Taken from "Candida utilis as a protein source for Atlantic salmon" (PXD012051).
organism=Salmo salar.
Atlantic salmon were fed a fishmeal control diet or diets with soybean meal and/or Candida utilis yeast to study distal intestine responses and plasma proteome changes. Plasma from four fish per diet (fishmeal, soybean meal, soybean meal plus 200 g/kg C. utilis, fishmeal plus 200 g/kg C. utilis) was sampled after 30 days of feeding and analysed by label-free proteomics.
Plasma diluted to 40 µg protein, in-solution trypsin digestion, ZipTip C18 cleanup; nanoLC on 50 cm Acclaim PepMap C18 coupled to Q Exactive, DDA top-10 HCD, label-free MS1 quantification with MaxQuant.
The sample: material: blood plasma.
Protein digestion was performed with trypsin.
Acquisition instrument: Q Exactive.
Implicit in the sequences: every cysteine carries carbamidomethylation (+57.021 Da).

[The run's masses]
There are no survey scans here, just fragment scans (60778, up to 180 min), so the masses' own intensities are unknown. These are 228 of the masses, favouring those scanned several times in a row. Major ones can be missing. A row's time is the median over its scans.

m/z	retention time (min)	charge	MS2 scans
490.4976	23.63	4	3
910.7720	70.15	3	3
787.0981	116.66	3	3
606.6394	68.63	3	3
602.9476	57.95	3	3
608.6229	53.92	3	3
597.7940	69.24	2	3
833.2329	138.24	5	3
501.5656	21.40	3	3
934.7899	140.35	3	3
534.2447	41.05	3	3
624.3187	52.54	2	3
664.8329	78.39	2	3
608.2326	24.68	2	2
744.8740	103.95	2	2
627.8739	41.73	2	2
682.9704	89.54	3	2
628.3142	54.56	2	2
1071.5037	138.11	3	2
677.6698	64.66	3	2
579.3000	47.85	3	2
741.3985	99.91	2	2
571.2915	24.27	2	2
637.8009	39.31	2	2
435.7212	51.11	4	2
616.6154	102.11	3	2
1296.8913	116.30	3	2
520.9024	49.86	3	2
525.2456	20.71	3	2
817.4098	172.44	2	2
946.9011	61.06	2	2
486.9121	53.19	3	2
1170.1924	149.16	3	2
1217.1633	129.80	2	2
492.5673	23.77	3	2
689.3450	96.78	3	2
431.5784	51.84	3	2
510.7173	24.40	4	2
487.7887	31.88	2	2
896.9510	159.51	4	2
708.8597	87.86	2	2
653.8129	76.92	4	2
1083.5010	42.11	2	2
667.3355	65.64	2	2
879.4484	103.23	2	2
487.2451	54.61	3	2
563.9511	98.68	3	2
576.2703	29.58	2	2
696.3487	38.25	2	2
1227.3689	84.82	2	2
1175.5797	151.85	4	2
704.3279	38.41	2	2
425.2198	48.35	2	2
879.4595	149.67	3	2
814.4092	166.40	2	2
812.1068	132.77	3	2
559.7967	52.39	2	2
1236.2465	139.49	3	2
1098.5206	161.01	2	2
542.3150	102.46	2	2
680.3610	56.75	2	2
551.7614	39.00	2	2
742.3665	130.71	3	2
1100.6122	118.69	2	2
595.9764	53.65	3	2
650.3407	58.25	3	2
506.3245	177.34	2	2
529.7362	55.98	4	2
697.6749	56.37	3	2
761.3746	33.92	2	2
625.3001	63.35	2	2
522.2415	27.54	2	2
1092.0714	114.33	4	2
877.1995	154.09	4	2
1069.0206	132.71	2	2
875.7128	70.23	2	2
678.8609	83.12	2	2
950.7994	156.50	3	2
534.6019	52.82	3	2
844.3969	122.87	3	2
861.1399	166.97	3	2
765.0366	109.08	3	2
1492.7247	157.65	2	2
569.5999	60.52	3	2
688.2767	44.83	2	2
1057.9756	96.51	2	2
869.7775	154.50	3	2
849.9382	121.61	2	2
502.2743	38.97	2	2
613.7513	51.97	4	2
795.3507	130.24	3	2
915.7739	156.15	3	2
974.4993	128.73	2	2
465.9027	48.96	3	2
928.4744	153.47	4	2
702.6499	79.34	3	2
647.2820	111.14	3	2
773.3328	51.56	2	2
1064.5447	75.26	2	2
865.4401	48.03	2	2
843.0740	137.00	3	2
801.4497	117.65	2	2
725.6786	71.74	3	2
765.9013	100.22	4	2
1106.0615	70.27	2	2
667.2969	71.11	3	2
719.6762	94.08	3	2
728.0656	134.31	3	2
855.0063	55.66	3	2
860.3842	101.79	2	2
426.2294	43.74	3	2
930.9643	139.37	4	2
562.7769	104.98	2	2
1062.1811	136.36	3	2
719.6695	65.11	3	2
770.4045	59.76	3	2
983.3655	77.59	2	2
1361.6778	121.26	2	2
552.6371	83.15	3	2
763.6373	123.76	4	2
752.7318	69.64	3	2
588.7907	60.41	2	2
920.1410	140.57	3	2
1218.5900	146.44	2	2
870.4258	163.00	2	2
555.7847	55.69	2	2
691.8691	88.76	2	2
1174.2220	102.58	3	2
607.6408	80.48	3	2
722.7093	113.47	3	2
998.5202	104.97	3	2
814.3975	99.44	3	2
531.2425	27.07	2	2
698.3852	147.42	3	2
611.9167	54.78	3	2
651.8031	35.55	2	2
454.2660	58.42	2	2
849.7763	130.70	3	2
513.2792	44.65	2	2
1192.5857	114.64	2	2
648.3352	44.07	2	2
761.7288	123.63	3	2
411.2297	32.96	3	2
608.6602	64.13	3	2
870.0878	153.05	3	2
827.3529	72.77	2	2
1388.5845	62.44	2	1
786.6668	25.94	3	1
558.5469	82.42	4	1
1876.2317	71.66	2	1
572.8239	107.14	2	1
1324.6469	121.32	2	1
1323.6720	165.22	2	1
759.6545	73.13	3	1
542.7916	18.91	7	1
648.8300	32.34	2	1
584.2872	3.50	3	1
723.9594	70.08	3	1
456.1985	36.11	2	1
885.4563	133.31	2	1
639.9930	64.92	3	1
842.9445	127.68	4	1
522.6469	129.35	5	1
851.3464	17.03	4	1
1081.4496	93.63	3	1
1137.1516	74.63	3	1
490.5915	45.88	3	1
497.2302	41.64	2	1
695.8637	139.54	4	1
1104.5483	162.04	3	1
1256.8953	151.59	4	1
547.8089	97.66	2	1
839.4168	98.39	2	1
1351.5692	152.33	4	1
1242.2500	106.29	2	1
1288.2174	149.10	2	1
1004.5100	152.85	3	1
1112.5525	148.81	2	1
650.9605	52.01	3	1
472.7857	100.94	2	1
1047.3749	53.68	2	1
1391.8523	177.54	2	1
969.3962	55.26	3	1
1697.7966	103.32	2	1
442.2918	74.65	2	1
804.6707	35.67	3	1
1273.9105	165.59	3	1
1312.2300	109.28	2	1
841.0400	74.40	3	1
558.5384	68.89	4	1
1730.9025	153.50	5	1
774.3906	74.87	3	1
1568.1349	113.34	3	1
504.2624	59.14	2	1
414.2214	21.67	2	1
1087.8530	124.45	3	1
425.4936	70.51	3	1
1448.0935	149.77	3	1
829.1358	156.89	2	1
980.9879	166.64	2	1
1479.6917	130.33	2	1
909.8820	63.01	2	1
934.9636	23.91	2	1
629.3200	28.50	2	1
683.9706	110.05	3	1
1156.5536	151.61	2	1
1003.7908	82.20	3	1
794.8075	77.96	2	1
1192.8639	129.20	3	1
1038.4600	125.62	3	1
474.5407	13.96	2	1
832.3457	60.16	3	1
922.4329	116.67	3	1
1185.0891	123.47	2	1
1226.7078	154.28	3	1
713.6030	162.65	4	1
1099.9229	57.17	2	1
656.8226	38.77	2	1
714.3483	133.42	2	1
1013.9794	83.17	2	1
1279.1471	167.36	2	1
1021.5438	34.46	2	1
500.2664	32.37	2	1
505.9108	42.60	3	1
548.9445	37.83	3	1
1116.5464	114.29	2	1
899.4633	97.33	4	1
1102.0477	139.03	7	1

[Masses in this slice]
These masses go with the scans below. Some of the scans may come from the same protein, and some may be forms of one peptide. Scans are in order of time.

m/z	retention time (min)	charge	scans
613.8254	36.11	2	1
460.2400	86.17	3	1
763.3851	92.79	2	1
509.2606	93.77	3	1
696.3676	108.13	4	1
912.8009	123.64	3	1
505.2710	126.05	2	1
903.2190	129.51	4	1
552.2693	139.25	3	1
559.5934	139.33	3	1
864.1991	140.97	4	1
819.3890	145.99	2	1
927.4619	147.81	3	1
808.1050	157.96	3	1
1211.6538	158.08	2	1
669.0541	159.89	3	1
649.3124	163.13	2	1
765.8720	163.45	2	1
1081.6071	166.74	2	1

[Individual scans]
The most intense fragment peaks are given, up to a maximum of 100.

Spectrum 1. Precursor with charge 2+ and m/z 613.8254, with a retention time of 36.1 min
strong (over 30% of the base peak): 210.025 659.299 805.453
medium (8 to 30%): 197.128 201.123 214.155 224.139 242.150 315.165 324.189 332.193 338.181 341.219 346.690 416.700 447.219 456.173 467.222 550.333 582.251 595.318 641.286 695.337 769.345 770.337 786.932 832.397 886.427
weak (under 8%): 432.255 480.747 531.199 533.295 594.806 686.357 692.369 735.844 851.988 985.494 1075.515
Peak identities: y3+ at 332.193, y4+ at 447.219, y6+ at 659.299, y8+ at 886.427, y9+ at 985.494, b2+ at 242.150, b3+ at 341.219, y3-NH3+ at 315.165, y6-H2O+ at 641.286, y7-H2O+ at 769.345, y7-NH3+ at 770.337, b2-H2O+ at 224.139, b3-NH3+ at 324.189, b5-H2O+ at 550.333, a2+ at 214.155, int QPDN(+0.98) at 456.173
Candidates:
1) QLVVQPDN(+0.98)QGK: firm
From: Thyroxine-binding globulin (LOC106580072, A0A1S3NL72)

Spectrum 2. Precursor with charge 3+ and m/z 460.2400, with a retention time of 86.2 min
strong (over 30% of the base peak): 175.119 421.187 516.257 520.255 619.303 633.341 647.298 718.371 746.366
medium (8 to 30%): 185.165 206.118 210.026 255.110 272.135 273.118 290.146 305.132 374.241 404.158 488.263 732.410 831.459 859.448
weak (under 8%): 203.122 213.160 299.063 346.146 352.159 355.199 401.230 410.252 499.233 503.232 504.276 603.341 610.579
Peak identities: y1+ at 175.119, y2+ at 290.146, y3+ at 421.187, y4+ at 520.255, y5+ at 633.341, y6+ at 732.410, b2+ at 272.135, b4+ at 516.257, b5+ at 647.298, b6+ at 746.366, b7+ at 859.448, y2-NH3+ at 273.118, y3-NH3+ at 404.158, y4-NH3+ at 503.232, b2-NH3+ at 255.110, b3-NH3+ at 352.159, b4-NH3+ at 499.233, a4+ at 488.263, a5+ at 619.303, a6+ at 718.371, a7+ at 831.459, int VI-CO at 185.165, int VI at 213.160, int VMD at 346.146, int RPF at 401.230
Candidates:
1) DRPFMVIVMDR: firm
From: Thyroxine-binding globulin (LOC106580072, A0A1S3NL72)

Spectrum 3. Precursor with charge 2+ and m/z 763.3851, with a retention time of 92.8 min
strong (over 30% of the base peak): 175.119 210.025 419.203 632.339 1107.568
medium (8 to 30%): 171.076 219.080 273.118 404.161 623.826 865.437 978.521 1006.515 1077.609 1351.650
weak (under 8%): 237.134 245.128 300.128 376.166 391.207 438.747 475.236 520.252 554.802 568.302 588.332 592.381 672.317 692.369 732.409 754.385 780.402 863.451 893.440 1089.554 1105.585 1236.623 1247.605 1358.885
Compared with scan 2, the neutral mass is about 147.06 Da heavier. The peaks in common include scan 2's y1+, y4+ and y6+. Shifted by that mass: that scan's b2+ to 419.203 (b3+ here), b6+ to 893.440 (b7+ here), b7+ to 1006.515 (b8+ here).
Peak identities: y1+ at 175.119, y4+ at 520.252, y6+ at 732.409, y7+ at 863.451, y9+ at 1107.568, y10++ at 632.339, b3+ at 419.203, b7+ at 893.440, b8+ at 1006.515, b9+ at 1105.585, b10+ at 1236.623, b11+ at 1351.650, y2-NH3+ at 273.118, y3-NH3+ at 404.161, y9-H2O+ at 1089.554, y10-NH3++ at 623.826, a3+ at 391.207, a7+ at 865.437, a8+ at 978.521, parent-H2O++ at 754.385, int PF at 245.128, int PFM at 376.166, int PFMV at 475.236
Candidates:
1) FDRPFMVIVMDR: firm
From: Thyroxine-binding globulin (LOC106580072, A0A1S3NL72)

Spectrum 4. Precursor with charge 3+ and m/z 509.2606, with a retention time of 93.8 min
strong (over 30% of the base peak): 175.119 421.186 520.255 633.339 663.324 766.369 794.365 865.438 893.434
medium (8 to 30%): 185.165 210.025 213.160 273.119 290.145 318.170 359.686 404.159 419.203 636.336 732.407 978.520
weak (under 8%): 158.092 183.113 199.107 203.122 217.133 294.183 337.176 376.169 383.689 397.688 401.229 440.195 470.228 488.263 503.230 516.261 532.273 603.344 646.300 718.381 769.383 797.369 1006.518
Same neutral mass as scan 3, in a different charge state. Shared peaks include scan 3's b3+, b7+, b8+, y1+, y4+ and y6+.
Peak identities: y1+ at 175.119, y2+ at 290.145, y3+ at 421.186, y4+ at 520.255, y5+ at 633.339, y6+ at 732.407, b3+ at 419.203, b4+ at 516.261, b5+ at 663.324, b6+ at 794.365, b6++ at 397.688, b7+ at 893.434, b8+ at 1006.518, y1-NH3+ at 158.092, y2-NH3+ at 273.119, y3-NH3+ at 404.159, y4-NH3+ at 503.230, b5-NH3+ at 646.300, a4+ at 488.263, a6+ at 766.369, a7+ at 865.438, a8+ at 978.520, int VI-CO at 185.165, int VI at 213.160, int PFM at 376.169, int RPF at 401.229, int RPFM at 532.273
Candidates:
1) FDRPFMVIVMDR: firm
From: Thyroxine-binding globulin (LOC106580072, A0A1S3NL72)

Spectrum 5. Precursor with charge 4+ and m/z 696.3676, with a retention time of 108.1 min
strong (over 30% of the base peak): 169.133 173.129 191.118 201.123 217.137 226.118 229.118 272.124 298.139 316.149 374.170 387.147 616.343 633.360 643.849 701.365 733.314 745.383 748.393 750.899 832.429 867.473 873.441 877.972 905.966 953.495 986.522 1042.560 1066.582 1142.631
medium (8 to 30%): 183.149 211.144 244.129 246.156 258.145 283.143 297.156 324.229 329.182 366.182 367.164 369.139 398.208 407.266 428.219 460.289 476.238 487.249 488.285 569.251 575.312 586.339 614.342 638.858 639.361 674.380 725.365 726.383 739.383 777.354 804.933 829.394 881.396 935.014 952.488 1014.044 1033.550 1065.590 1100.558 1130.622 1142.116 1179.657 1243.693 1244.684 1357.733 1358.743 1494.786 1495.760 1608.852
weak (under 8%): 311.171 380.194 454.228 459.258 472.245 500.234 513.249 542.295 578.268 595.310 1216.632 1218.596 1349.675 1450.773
Peak identities: y3+ at 407.266, y5+ at 633.360, y7+ at 867.473, y9+ at 1142.631, y10+ at 1243.693, y11+ at 1357.733, y12+ at 1494.786, y14++ at 877.972, y20++ at 1142.116, b3+ at 272.124, b4+ at 387.147, b5+ at 500.234, y12-NH3++ at 739.383, y18-NH3++ at 1033.550, b4-H2O+ at 369.139, b6-H2O+ at 569.251, a3+ at 244.129, int SIG at 258.145, int DLS-H2O at 298.139, int DLS at 316.149, int IGSA at 329.182, int PEF at 374.170, y11+ isotope at 1358.743
Candidates:
1) N(+0.98)GVDLSIGSALFLHNTFKPHPEFLK: fair
2) NGVDLSIGSALFLHN(+0.98)TFKPHPEFLK: speculative
Localization is not certain.
From: Thyroxine-binding globulin (LOC106580072, A0A1S3NL72)

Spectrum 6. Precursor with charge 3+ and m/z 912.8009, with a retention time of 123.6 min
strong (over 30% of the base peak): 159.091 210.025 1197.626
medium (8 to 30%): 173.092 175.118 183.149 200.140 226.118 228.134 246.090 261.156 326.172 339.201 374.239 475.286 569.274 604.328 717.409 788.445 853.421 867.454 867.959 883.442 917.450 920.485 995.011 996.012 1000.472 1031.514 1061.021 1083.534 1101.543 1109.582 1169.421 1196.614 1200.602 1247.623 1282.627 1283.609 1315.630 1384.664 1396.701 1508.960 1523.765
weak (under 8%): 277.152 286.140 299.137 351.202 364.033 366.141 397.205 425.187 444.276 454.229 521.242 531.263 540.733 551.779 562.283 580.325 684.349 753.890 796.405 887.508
Peak identities: y2+ at 261.156, y3+ at 374.239, y4+ at 475.286, y5+ at 604.328, y6+ at 717.409, y7+ at 788.445, y8+ at 887.508, b4+ at 580.325, b6+ at 796.405, b7+ at 853.421, b8+ at 1000.472, b9+ at 1101.543, b10+ at 1200.602, b11+ at 1315.630, b9-H2O+ at 1083.534
Candidates:
1) RFYLSEGFTVDFTNTAVAIETINK: firm
From: Thyroxine-binding globulin (LOC106580072, A0A1S3NL72)

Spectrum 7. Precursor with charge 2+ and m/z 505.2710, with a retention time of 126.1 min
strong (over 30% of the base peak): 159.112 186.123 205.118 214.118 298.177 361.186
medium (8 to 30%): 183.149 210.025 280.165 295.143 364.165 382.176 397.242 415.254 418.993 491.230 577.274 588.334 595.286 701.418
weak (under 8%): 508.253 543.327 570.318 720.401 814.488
Peak identities: y2+ at 205.118, y4+ at 415.254, b2+ at 214.118, b3+ at 361.186, b4+ at 508.253, b5+ at 595.286, y4-H2O+ at 397.242, b4-NH3+ at 491.230, b5-H2O+ at 577.274, a2+ at 186.123, int SPL-H2O at 280.165, int FF at 295.143, int SPL at 298.177, int FFS-H2O at 364.165, int FFS at 382.176
Candidates:
1) NVFFSPLSV: firm
From: Thyroxine-binding globulin (LOC106580072, A0A1S3NL72)

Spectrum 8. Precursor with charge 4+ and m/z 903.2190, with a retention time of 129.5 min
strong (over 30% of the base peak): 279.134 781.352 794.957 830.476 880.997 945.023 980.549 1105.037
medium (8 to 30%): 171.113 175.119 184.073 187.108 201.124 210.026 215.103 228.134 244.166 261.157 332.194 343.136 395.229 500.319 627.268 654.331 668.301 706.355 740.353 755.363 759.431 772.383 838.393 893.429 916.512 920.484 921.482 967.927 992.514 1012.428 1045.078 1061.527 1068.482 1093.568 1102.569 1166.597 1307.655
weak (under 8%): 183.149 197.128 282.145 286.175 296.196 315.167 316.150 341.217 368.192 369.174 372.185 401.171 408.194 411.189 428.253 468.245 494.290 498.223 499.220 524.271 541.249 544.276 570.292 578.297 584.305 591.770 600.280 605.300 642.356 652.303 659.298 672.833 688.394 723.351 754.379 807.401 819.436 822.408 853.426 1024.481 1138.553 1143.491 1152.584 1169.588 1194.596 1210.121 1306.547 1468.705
Peak identities: y1+ at 175.119, y12++ at 688.394, y14++ at 759.431, y15++ at 794.957, y16++ at 830.476, y17++ at 880.997, y18++ at 916.512, y19++ at 945.023, y20++ at 980.549, y21++ at 1045.078, y22++ at 1102.569, b2+ at 171.113, b9+ at 921.482, b10+ at 992.514, b13+ at 1307.655, b13++ at 654.331, y22-H2O++ at 1093.568, b5-H2O+ at 468.245, b11-H2O+ at 1061.527, int ATAA at 315.167, int VSE at 316.150
Candidates:
1) VAVSEVAHQASLDVDEAGATAAAATGVVLMPLSFRR: good
From: Thyroxine-binding globulin (LOC106580072, A0A1S3NL72)

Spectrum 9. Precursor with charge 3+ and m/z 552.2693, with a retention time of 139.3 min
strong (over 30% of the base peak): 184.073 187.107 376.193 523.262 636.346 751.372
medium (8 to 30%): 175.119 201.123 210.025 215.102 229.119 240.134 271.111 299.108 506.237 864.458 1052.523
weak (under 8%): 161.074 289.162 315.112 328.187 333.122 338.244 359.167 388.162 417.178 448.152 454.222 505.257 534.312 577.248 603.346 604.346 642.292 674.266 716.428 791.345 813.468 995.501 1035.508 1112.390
Peak identities: y1+ at 175.119, y2+ at 289.162, y3+ at 376.193, y4+ at 523.262, y5+ at 636.346, y6+ at 751.372, y7+ at 864.458, y8+ at 995.501, y9+ at 1052.523, b2+ at 215.102, b3+ at 328.187, b8+ at 791.345, y3-NH3+ at 359.167, y4-H2O+ at 505.257, y4-NH3+ at 506.237, b7-H2O+ at 642.292, a2+ at 187.107, int LS at 201.123, int LD at 229.119, int SGMG at 333.122, int GMLD at 417.178
Candidates:
1) DVLSGMGMLDIFSNR: firm
From: Thyroxine-binding globulin (LOC106580072, A0A1S3NL72)

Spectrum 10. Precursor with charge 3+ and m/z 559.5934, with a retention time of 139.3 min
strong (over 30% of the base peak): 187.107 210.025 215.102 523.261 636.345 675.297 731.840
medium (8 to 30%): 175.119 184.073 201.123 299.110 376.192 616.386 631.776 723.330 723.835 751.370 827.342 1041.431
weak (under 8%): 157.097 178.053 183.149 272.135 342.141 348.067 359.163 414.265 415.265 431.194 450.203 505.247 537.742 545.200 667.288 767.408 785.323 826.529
Relative to scan 9, this peptide measures about 21.97 Da heavier. The peaks in common include that scan's b2+, y1+, y3+, y4+ and y5+.
Peak identities: y1+ at 175.119, y3+ at 376.192, y4+ at 523.261, y5+ at 636.345, y11++ at 631.776, y12++ at 675.297, y13++ at 731.840, b2+ at 215.102, b10+ at 1041.431, y2-NH3+ at 272.135, y3-NH3+ at 359.163, y4-H2O+ at 505.247, y13-NH3++ at 723.330, a2+ at 187.107, int LS at 201.123, y13-NH3++ isotope at 723.835
Candidates:
1) DVLSGMGMLDIFSNR plus a sodium ion in place of a proton (+21.982 Da), site not determined: good
From: Thyroxine-binding globulin (LOC106580072, A0A1S3NL72)

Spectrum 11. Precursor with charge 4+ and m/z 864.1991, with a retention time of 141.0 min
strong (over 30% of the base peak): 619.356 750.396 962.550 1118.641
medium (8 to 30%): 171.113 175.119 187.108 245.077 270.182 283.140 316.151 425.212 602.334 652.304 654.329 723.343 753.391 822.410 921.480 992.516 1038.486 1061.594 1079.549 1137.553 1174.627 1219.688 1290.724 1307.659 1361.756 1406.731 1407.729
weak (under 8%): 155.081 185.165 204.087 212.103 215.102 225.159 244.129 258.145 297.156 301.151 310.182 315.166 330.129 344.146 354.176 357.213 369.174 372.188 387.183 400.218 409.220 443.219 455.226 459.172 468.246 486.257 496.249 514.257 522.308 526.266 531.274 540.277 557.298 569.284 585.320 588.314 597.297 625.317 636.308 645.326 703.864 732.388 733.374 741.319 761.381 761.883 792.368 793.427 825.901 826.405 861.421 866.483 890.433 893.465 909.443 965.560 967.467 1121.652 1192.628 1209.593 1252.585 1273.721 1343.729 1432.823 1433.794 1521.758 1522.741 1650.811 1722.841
Against scan 8, the neutral mass is about 156.08 Da lighter. The peaks in common include scan 8's b2+, b9+, b10+, b13+, b13++ and y1+.
Peak identities: y1+ at 175.119, y3+ at 409.220, y4+ at 522.308, y5+ at 619.356, y5++ at 310.182, y6+ at 750.396, y8+ at 962.550, y10+ at 1118.641, y11+ at 1219.688, y12+ at 1290.724, y13+ at 1361.756, b2+ at 171.113, b3+ at 270.182, b4+ at 357.213, b5+ at 486.257, b6+ at 585.320, b8+ at 793.427, b9+ at 921.480, b10+ at 992.516, b11+ at 1079.549, b11++ at 540.277, b12+ at 1192.628, b13+ at 1307.659, b13++ at 654.329, b14+ at 1406.731, b14++ at 703.864, b15+ at 1521.758, b15++ at 761.381, b16+ at 1650.811, b16++ at 825.901, b17++ at 861.421, y5-NH3+ at 602.334, y6-H2O+ at 732.388, y6-NH3+ at 733.374, b5-H2O+ at 468.246, b11-H2O++ at 531.274, b12-H2O+ at 1174.627, b13-H2O++ at 645.326, b20-NH3++ at 967.467, int VS at 187.108, int DV at 215.102, int ATA at 244.129, int DE at 245.077, int AVS at 258.145, int AGAT at 301.151, int ATAA at 315.166, int VSE at 316.151, int DVD at 330.129, int VDE at 344.146, int QASL at 400.218, int DVDE at 459.172, b15++ isotope at 761.883, b16++ isotope at 826.405, b14+ isotope at 1407.729
Candidates:
1) VAVSEVAHQASLDVDEAGATAAAATGVVLMPLSFR: firm
From: Thyroxine-binding globulin (LOC106580072, A0A1S3NL72)

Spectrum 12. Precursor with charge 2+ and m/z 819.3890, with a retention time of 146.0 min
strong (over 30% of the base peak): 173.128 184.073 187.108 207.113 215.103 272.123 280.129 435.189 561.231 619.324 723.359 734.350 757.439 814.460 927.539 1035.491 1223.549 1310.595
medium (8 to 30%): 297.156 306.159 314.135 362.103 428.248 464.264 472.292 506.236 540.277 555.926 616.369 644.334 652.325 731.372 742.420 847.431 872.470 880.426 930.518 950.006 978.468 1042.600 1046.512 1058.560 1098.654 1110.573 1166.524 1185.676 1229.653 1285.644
Against scan 9, this peptide measures about 17.02 Da lighter. Recurring here: scan 9's b2+. Moved by the same mass: that scan's y4+ to 506.236, y5+ to 619.324, y6+ to 734.350, y7+ to 847.431, y8+ to 978.468.
Peak identities: y4+ at 506.236, y5+ at 619.324, y6+ at 734.350, y7+ at 847.431, y8+ at 978.468, y9+ at 1035.491, y10+ at 1166.524, y11+ at 1223.549, y12+ at 1310.595, b2+ at 215.103, a2+ at 187.108
Candidates:
1) DVLSGMGMLDIFSN(-17.03)R: fair
From: Thyroxine-binding globulin (LOC106580072, A0A1S3NL72), if the peptide is right

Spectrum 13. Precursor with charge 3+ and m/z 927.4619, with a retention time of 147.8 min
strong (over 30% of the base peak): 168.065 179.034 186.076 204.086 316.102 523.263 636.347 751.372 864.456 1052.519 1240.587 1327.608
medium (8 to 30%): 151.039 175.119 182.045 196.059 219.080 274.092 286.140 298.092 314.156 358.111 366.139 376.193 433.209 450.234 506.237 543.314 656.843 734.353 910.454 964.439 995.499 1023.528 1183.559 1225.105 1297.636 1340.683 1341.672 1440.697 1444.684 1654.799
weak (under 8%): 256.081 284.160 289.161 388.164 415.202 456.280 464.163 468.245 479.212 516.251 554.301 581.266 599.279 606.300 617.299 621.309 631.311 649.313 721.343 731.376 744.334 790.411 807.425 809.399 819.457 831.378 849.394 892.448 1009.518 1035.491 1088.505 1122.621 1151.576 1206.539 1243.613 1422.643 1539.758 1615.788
Compared with scan 9, the neutral mass is about 1125.58 Da heavier. Shared peaks include scan 9's y2+, y3+, y4+, y5+, y6+, y7+, y8+ and y9+. Shifted by that mass: scan 9's b2+ to 1340.683 (b12+ here).
Peak identities: y1+ at 175.119, y2+ at 289.161, y3+ at 376.193, y4+ at 523.263, y5+ at 636.347, y6+ at 751.372, y7+ at 864.456, y8+ at 995.499, y9+ at 1052.519, y10+ at 1183.559, y11+ at 1240.587, y12+ at 1327.608, y13+ at 1440.697, y14+ at 1539.758, y15+ at 1654.799, y22++ at 1225.105, b2+ at 219.080, b4+ at 433.209, b11++ at 621.309, b12+ at 1340.683, y4-NH3+ at 506.237, y6-NH3+ at 734.353, y9-NH3+ at 1035.491, b3-H2O+ at 314.156, b4-H2O+ at 415.202, b5-H2O+ at 516.251, b6-H2O+ at 617.299, b15-H2O++ at 790.411, int LKDV at 456.280
Candidates:
1) MSITTTYSLKDVLSGMGMLDIFSNR: firm
From: Thyroxine-binding globulin (LOC106580072, A0A1S3NL72)

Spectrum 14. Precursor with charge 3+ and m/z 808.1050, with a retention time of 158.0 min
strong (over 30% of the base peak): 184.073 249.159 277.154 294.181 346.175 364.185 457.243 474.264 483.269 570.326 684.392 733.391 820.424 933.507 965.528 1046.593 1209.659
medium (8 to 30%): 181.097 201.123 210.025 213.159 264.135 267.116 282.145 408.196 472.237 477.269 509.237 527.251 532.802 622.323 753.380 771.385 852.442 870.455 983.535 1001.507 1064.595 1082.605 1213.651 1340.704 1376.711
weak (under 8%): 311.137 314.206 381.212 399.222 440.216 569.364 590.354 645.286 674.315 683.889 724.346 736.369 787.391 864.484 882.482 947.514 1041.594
Peak identities: y2+ at 294.181, y3+ at 457.243, y4+ at 570.326, y5+ at 733.391, y6+ at 820.424, y7+ at 933.507, y8+ at 1046.593, y9+ at 1209.659, y10+ at 1340.704, b2+ at 213.159, b5+ at 569.364, b6+ at 684.392, b8+ at 882.482, b9+ at 983.535, b10+ at 1082.605, b11+ at 1213.651, b12+ at 1376.711, y2-NH3+ at 277.154, y3-NH3+ at 440.216, b8-H2O+ at 864.484, b9-H2O+ at 965.528, b9-H2O++ at 483.269, b10-H2O+ at 1064.595, b10-H2O++ at 532.802, int TV at 201.123, int YF at 311.137, int LLS at 314.206, int LSY-H2O at 346.175, int LSY at 364.185, int PTTV at 399.222, int MYL at 408.196, int KDLD at 472.237, int YLLS at 477.269, int SYIY at 527.251
Candidates:
1) LVKDLDPTTVMYLLSYIYFK: firm
From: Thyroxine-binding globulin (LOC106580072, A0A1S3NL72)

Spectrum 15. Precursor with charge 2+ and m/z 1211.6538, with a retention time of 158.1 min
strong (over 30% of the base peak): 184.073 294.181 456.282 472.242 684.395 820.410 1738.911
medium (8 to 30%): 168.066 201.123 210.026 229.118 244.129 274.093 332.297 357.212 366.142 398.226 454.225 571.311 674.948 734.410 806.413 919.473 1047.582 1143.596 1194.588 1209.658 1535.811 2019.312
The same neutral mass as scan 14, at another charge and at about the same time. Recurring here: scan 14's b6+, y2+ and y9+.
Peak identities: y2+ at 294.181, y9+ at 1209.658, y14+ at 1738.911, b4+ at 456.282, b6+ at 684.395, int TV at 201.123, int DL at 229.118, int KD at 244.129, int KDL at 357.212, int KDLD at 472.242
Candidates:
1) LVKDLDPTTVMYLLSYIYFK: good
From: Thyroxine-binding globulin (LOC106580072, A0A1S3NL72)

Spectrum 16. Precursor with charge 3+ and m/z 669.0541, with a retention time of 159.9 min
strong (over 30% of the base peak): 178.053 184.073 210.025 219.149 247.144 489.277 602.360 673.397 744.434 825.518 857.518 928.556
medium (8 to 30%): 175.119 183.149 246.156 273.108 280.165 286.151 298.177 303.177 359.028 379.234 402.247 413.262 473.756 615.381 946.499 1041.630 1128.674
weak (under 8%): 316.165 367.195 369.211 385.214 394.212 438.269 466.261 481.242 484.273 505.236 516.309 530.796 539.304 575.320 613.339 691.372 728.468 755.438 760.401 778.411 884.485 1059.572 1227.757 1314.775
Peak identities: y1+ at 175.119, y2+ at 246.156, y3+ at 303.177, y4+ at 402.247, y5+ at 489.277, y6+ at 602.360, y7+ at 673.397, y8+ at 744.434, y9+ at 857.518, y10+ at 928.556, y11+ at 1041.630, y12+ at 1128.674, y14+ at 1314.775, b2+ at 247.144, b3+ at 394.212, b4+ at 481.242, b7+ at 778.411, y3-NH3+ at 286.151, b7-H2O+ at 760.401, b9-H2O+ at 946.499, a2+ at 219.149, int SPL-H2O at 280.165, int SPL at 298.177, int PLSVS at 484.273
Candidates:
1) VFFSPLSVSLALAALSVGAR: firm
From: Thyroxine-binding globulin (LOC106580072, A0A1S3NL72)

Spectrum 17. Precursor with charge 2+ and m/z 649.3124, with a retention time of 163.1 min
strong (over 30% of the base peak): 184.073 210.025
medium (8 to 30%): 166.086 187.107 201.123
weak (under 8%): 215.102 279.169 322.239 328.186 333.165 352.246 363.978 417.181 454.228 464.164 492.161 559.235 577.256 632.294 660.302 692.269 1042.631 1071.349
Against scan 9, the neutral mass is about 357.18 Da lighter. Recurring here: that scan's b2+ and b3+. Moved by the same mass: scan 9's y4+ to 166.086 (y1+ here), y5+ to 279.169 (y2+ here).
Peak identities: y1+ at 166.086, y2+ at 279.169, b2+ at 215.102, b3+ at 328.186, b7+ at 660.302, b5-H2O+ at 454.228, a2+ at 187.107, int GMLD at 417.181
Candidates:
1) DVLSGMGMLDIF: good
From: Thyroxine-binding globulin (LOC106580072, A0A1S3NL72)

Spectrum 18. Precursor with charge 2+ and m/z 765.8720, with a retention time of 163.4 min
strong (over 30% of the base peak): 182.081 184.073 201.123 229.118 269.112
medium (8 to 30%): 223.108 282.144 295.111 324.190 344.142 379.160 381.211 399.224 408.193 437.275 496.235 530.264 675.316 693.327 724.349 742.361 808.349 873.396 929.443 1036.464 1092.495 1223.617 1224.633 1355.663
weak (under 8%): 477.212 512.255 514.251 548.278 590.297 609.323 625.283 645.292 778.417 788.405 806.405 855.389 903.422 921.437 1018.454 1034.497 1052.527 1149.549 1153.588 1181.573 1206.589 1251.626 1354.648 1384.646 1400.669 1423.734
Peak identities: y1+ at 182.081, y2+ at 269.112, b2+ at 229.118, b3+ at 344.142, b7+ at 742.361, b8+ at 873.396, b9+ at 1036.464, b10+ at 1149.549, b6-H2O+ at 625.283, b7-H2O+ at 724.349, b8-H2O+ at 855.389, b9-H2O+ at 1018.454, a2+ at 201.123, int MY at 295.111, int PTTV at 399.224, int MYL at 408.193, int PTTVM at 530.264, int PTTVMY at 693.327
Candidates:
1) DLDPTTVMYLLSY: firm
From: Thyroxine-binding globulin (LOC106580072, A0A1S3NL72)

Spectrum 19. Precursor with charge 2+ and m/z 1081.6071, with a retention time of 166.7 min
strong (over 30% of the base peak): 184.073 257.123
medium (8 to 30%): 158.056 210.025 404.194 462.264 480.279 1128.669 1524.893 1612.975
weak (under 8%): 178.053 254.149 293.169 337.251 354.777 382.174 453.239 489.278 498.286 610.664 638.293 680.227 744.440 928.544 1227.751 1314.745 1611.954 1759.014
Relative to scan 16, this peptide measures about 157.06 Da heavier. The peaks in common include that scan's y5+, y8+, y10+ and y12+. Shifted by that mass: that scan's b2+ to 404.194 (b3+ here), b4+ to 638.293 (b5+ here).
Peak identities: y5+ at 489.278, y8+ at 744.440, y10+ at 928.544, y12+ at 1128.669, y13+ at 1227.751, y16+ at 1524.893, y17+ at 1611.954, y18+ at 1759.014, b1+ at 158.056, b2+ at 257.123, b3+ at 404.194, b5+ at 638.293, int FFS at 382.174
Candidates:
1) (+43.01)-NVFFSPLSVSLALAALSVGAR: good
From: Thyroxine-binding globulin (LOC106580072, A0A1S3NL72)

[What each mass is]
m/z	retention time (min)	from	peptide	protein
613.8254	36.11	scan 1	QLVVQPDN(+0.98)QGK	Thyroxine-binding globulin (A0A1S3NL72)
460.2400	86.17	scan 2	DRPFMVIVMDR	Thyroxine-binding globulin (A0A1S3NL72)
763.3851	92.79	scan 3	FDRPFMVIVMDR	Thyroxine-binding globulin (A0A1S3NL72)
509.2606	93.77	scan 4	FDRPFMVIVMDR	Thyroxine-binding globulin (A0A1S3NL72)
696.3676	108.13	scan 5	N(+0.98)GVDLSIGSALFLHNTFKPHPEFLK (site uncertain)	Thyroxine-binding globulin (A0A1S3NL72)
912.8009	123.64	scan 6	RFYLSEGFTVDFTNTAVAIETINK	Thyroxine-binding globulin (A0A1S3NL72)
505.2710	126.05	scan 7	NVFFSPLSV	Thyroxine-binding globulin (A0A1S3NL72)
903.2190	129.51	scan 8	VAVSEVAHQASLDVDEAGATAAAATGVVLMPLSFRR	Thyroxine-binding globulin (A0A1S3NL72)
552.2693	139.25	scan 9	DVLSGMGMLDIFSNR	Thyroxine-binding globulin (A0A1S3NL72)
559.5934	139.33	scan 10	DVLSGMGMLDIFSNR and a sodium ion in place of a proton (+21.982 Da), position not fixed by the fragments	Thyroxine-binding globulin (A0A1S3NL72)
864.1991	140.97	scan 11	VAVSEVAHQASLDVDEAGATAAAATGVVLMPLSFR	Thyroxine-binding globulin (A0A1S3NL72)
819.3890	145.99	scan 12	DVLSGMGMLDIFSN(-17.03)R (uncertain)	Thyroxine-binding globulin (A0A1S3NL72), if the peptide is right
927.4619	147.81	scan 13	MSITTTYSLKDVLSGMGMLDIFSNR	Thyroxine-binding globulin (A0A1S3NL72)
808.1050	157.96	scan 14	LVKDLDPTTVMYLLSYIYFK	Thyroxine-binding globulin (A0A1S3NL72)
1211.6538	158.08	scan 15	LVKDLDPTTVMYLLSYIYFK	Thyroxine-binding globulin (A0A1S3NL72)
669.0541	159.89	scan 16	VFFSPLSVSLALAALSVGAR	Thyroxine-binding globulin (A0A1S3NL72)
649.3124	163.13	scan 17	DVLSGMGMLDIF	Thyroxine-binding globulin (A0A1S3NL72)
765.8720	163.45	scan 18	DLDPTTVMYLLSY	Thyroxine-binding globulin (A0A1S3NL72)
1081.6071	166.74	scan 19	(+43.01)-NVFFSPLSVSLALAALSVGAR	Thyroxine-binding globulin (A0A1S3NL72)

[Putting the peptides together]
- Scans 1, 2, 3, 4, 5, 6, 7, 8, 9, 10, 11, 13, 14, 15, 16, 17, 18 and 19: 15 peptides of Thyroxine-binding globulin (LOC106580072, A0A1S3NL72). These scans cover residues 82-113, 151-175, 179-202, 215-234, 333-357, 369-404 and 410-421 of its 438 residues. Scan 12 may belong here too.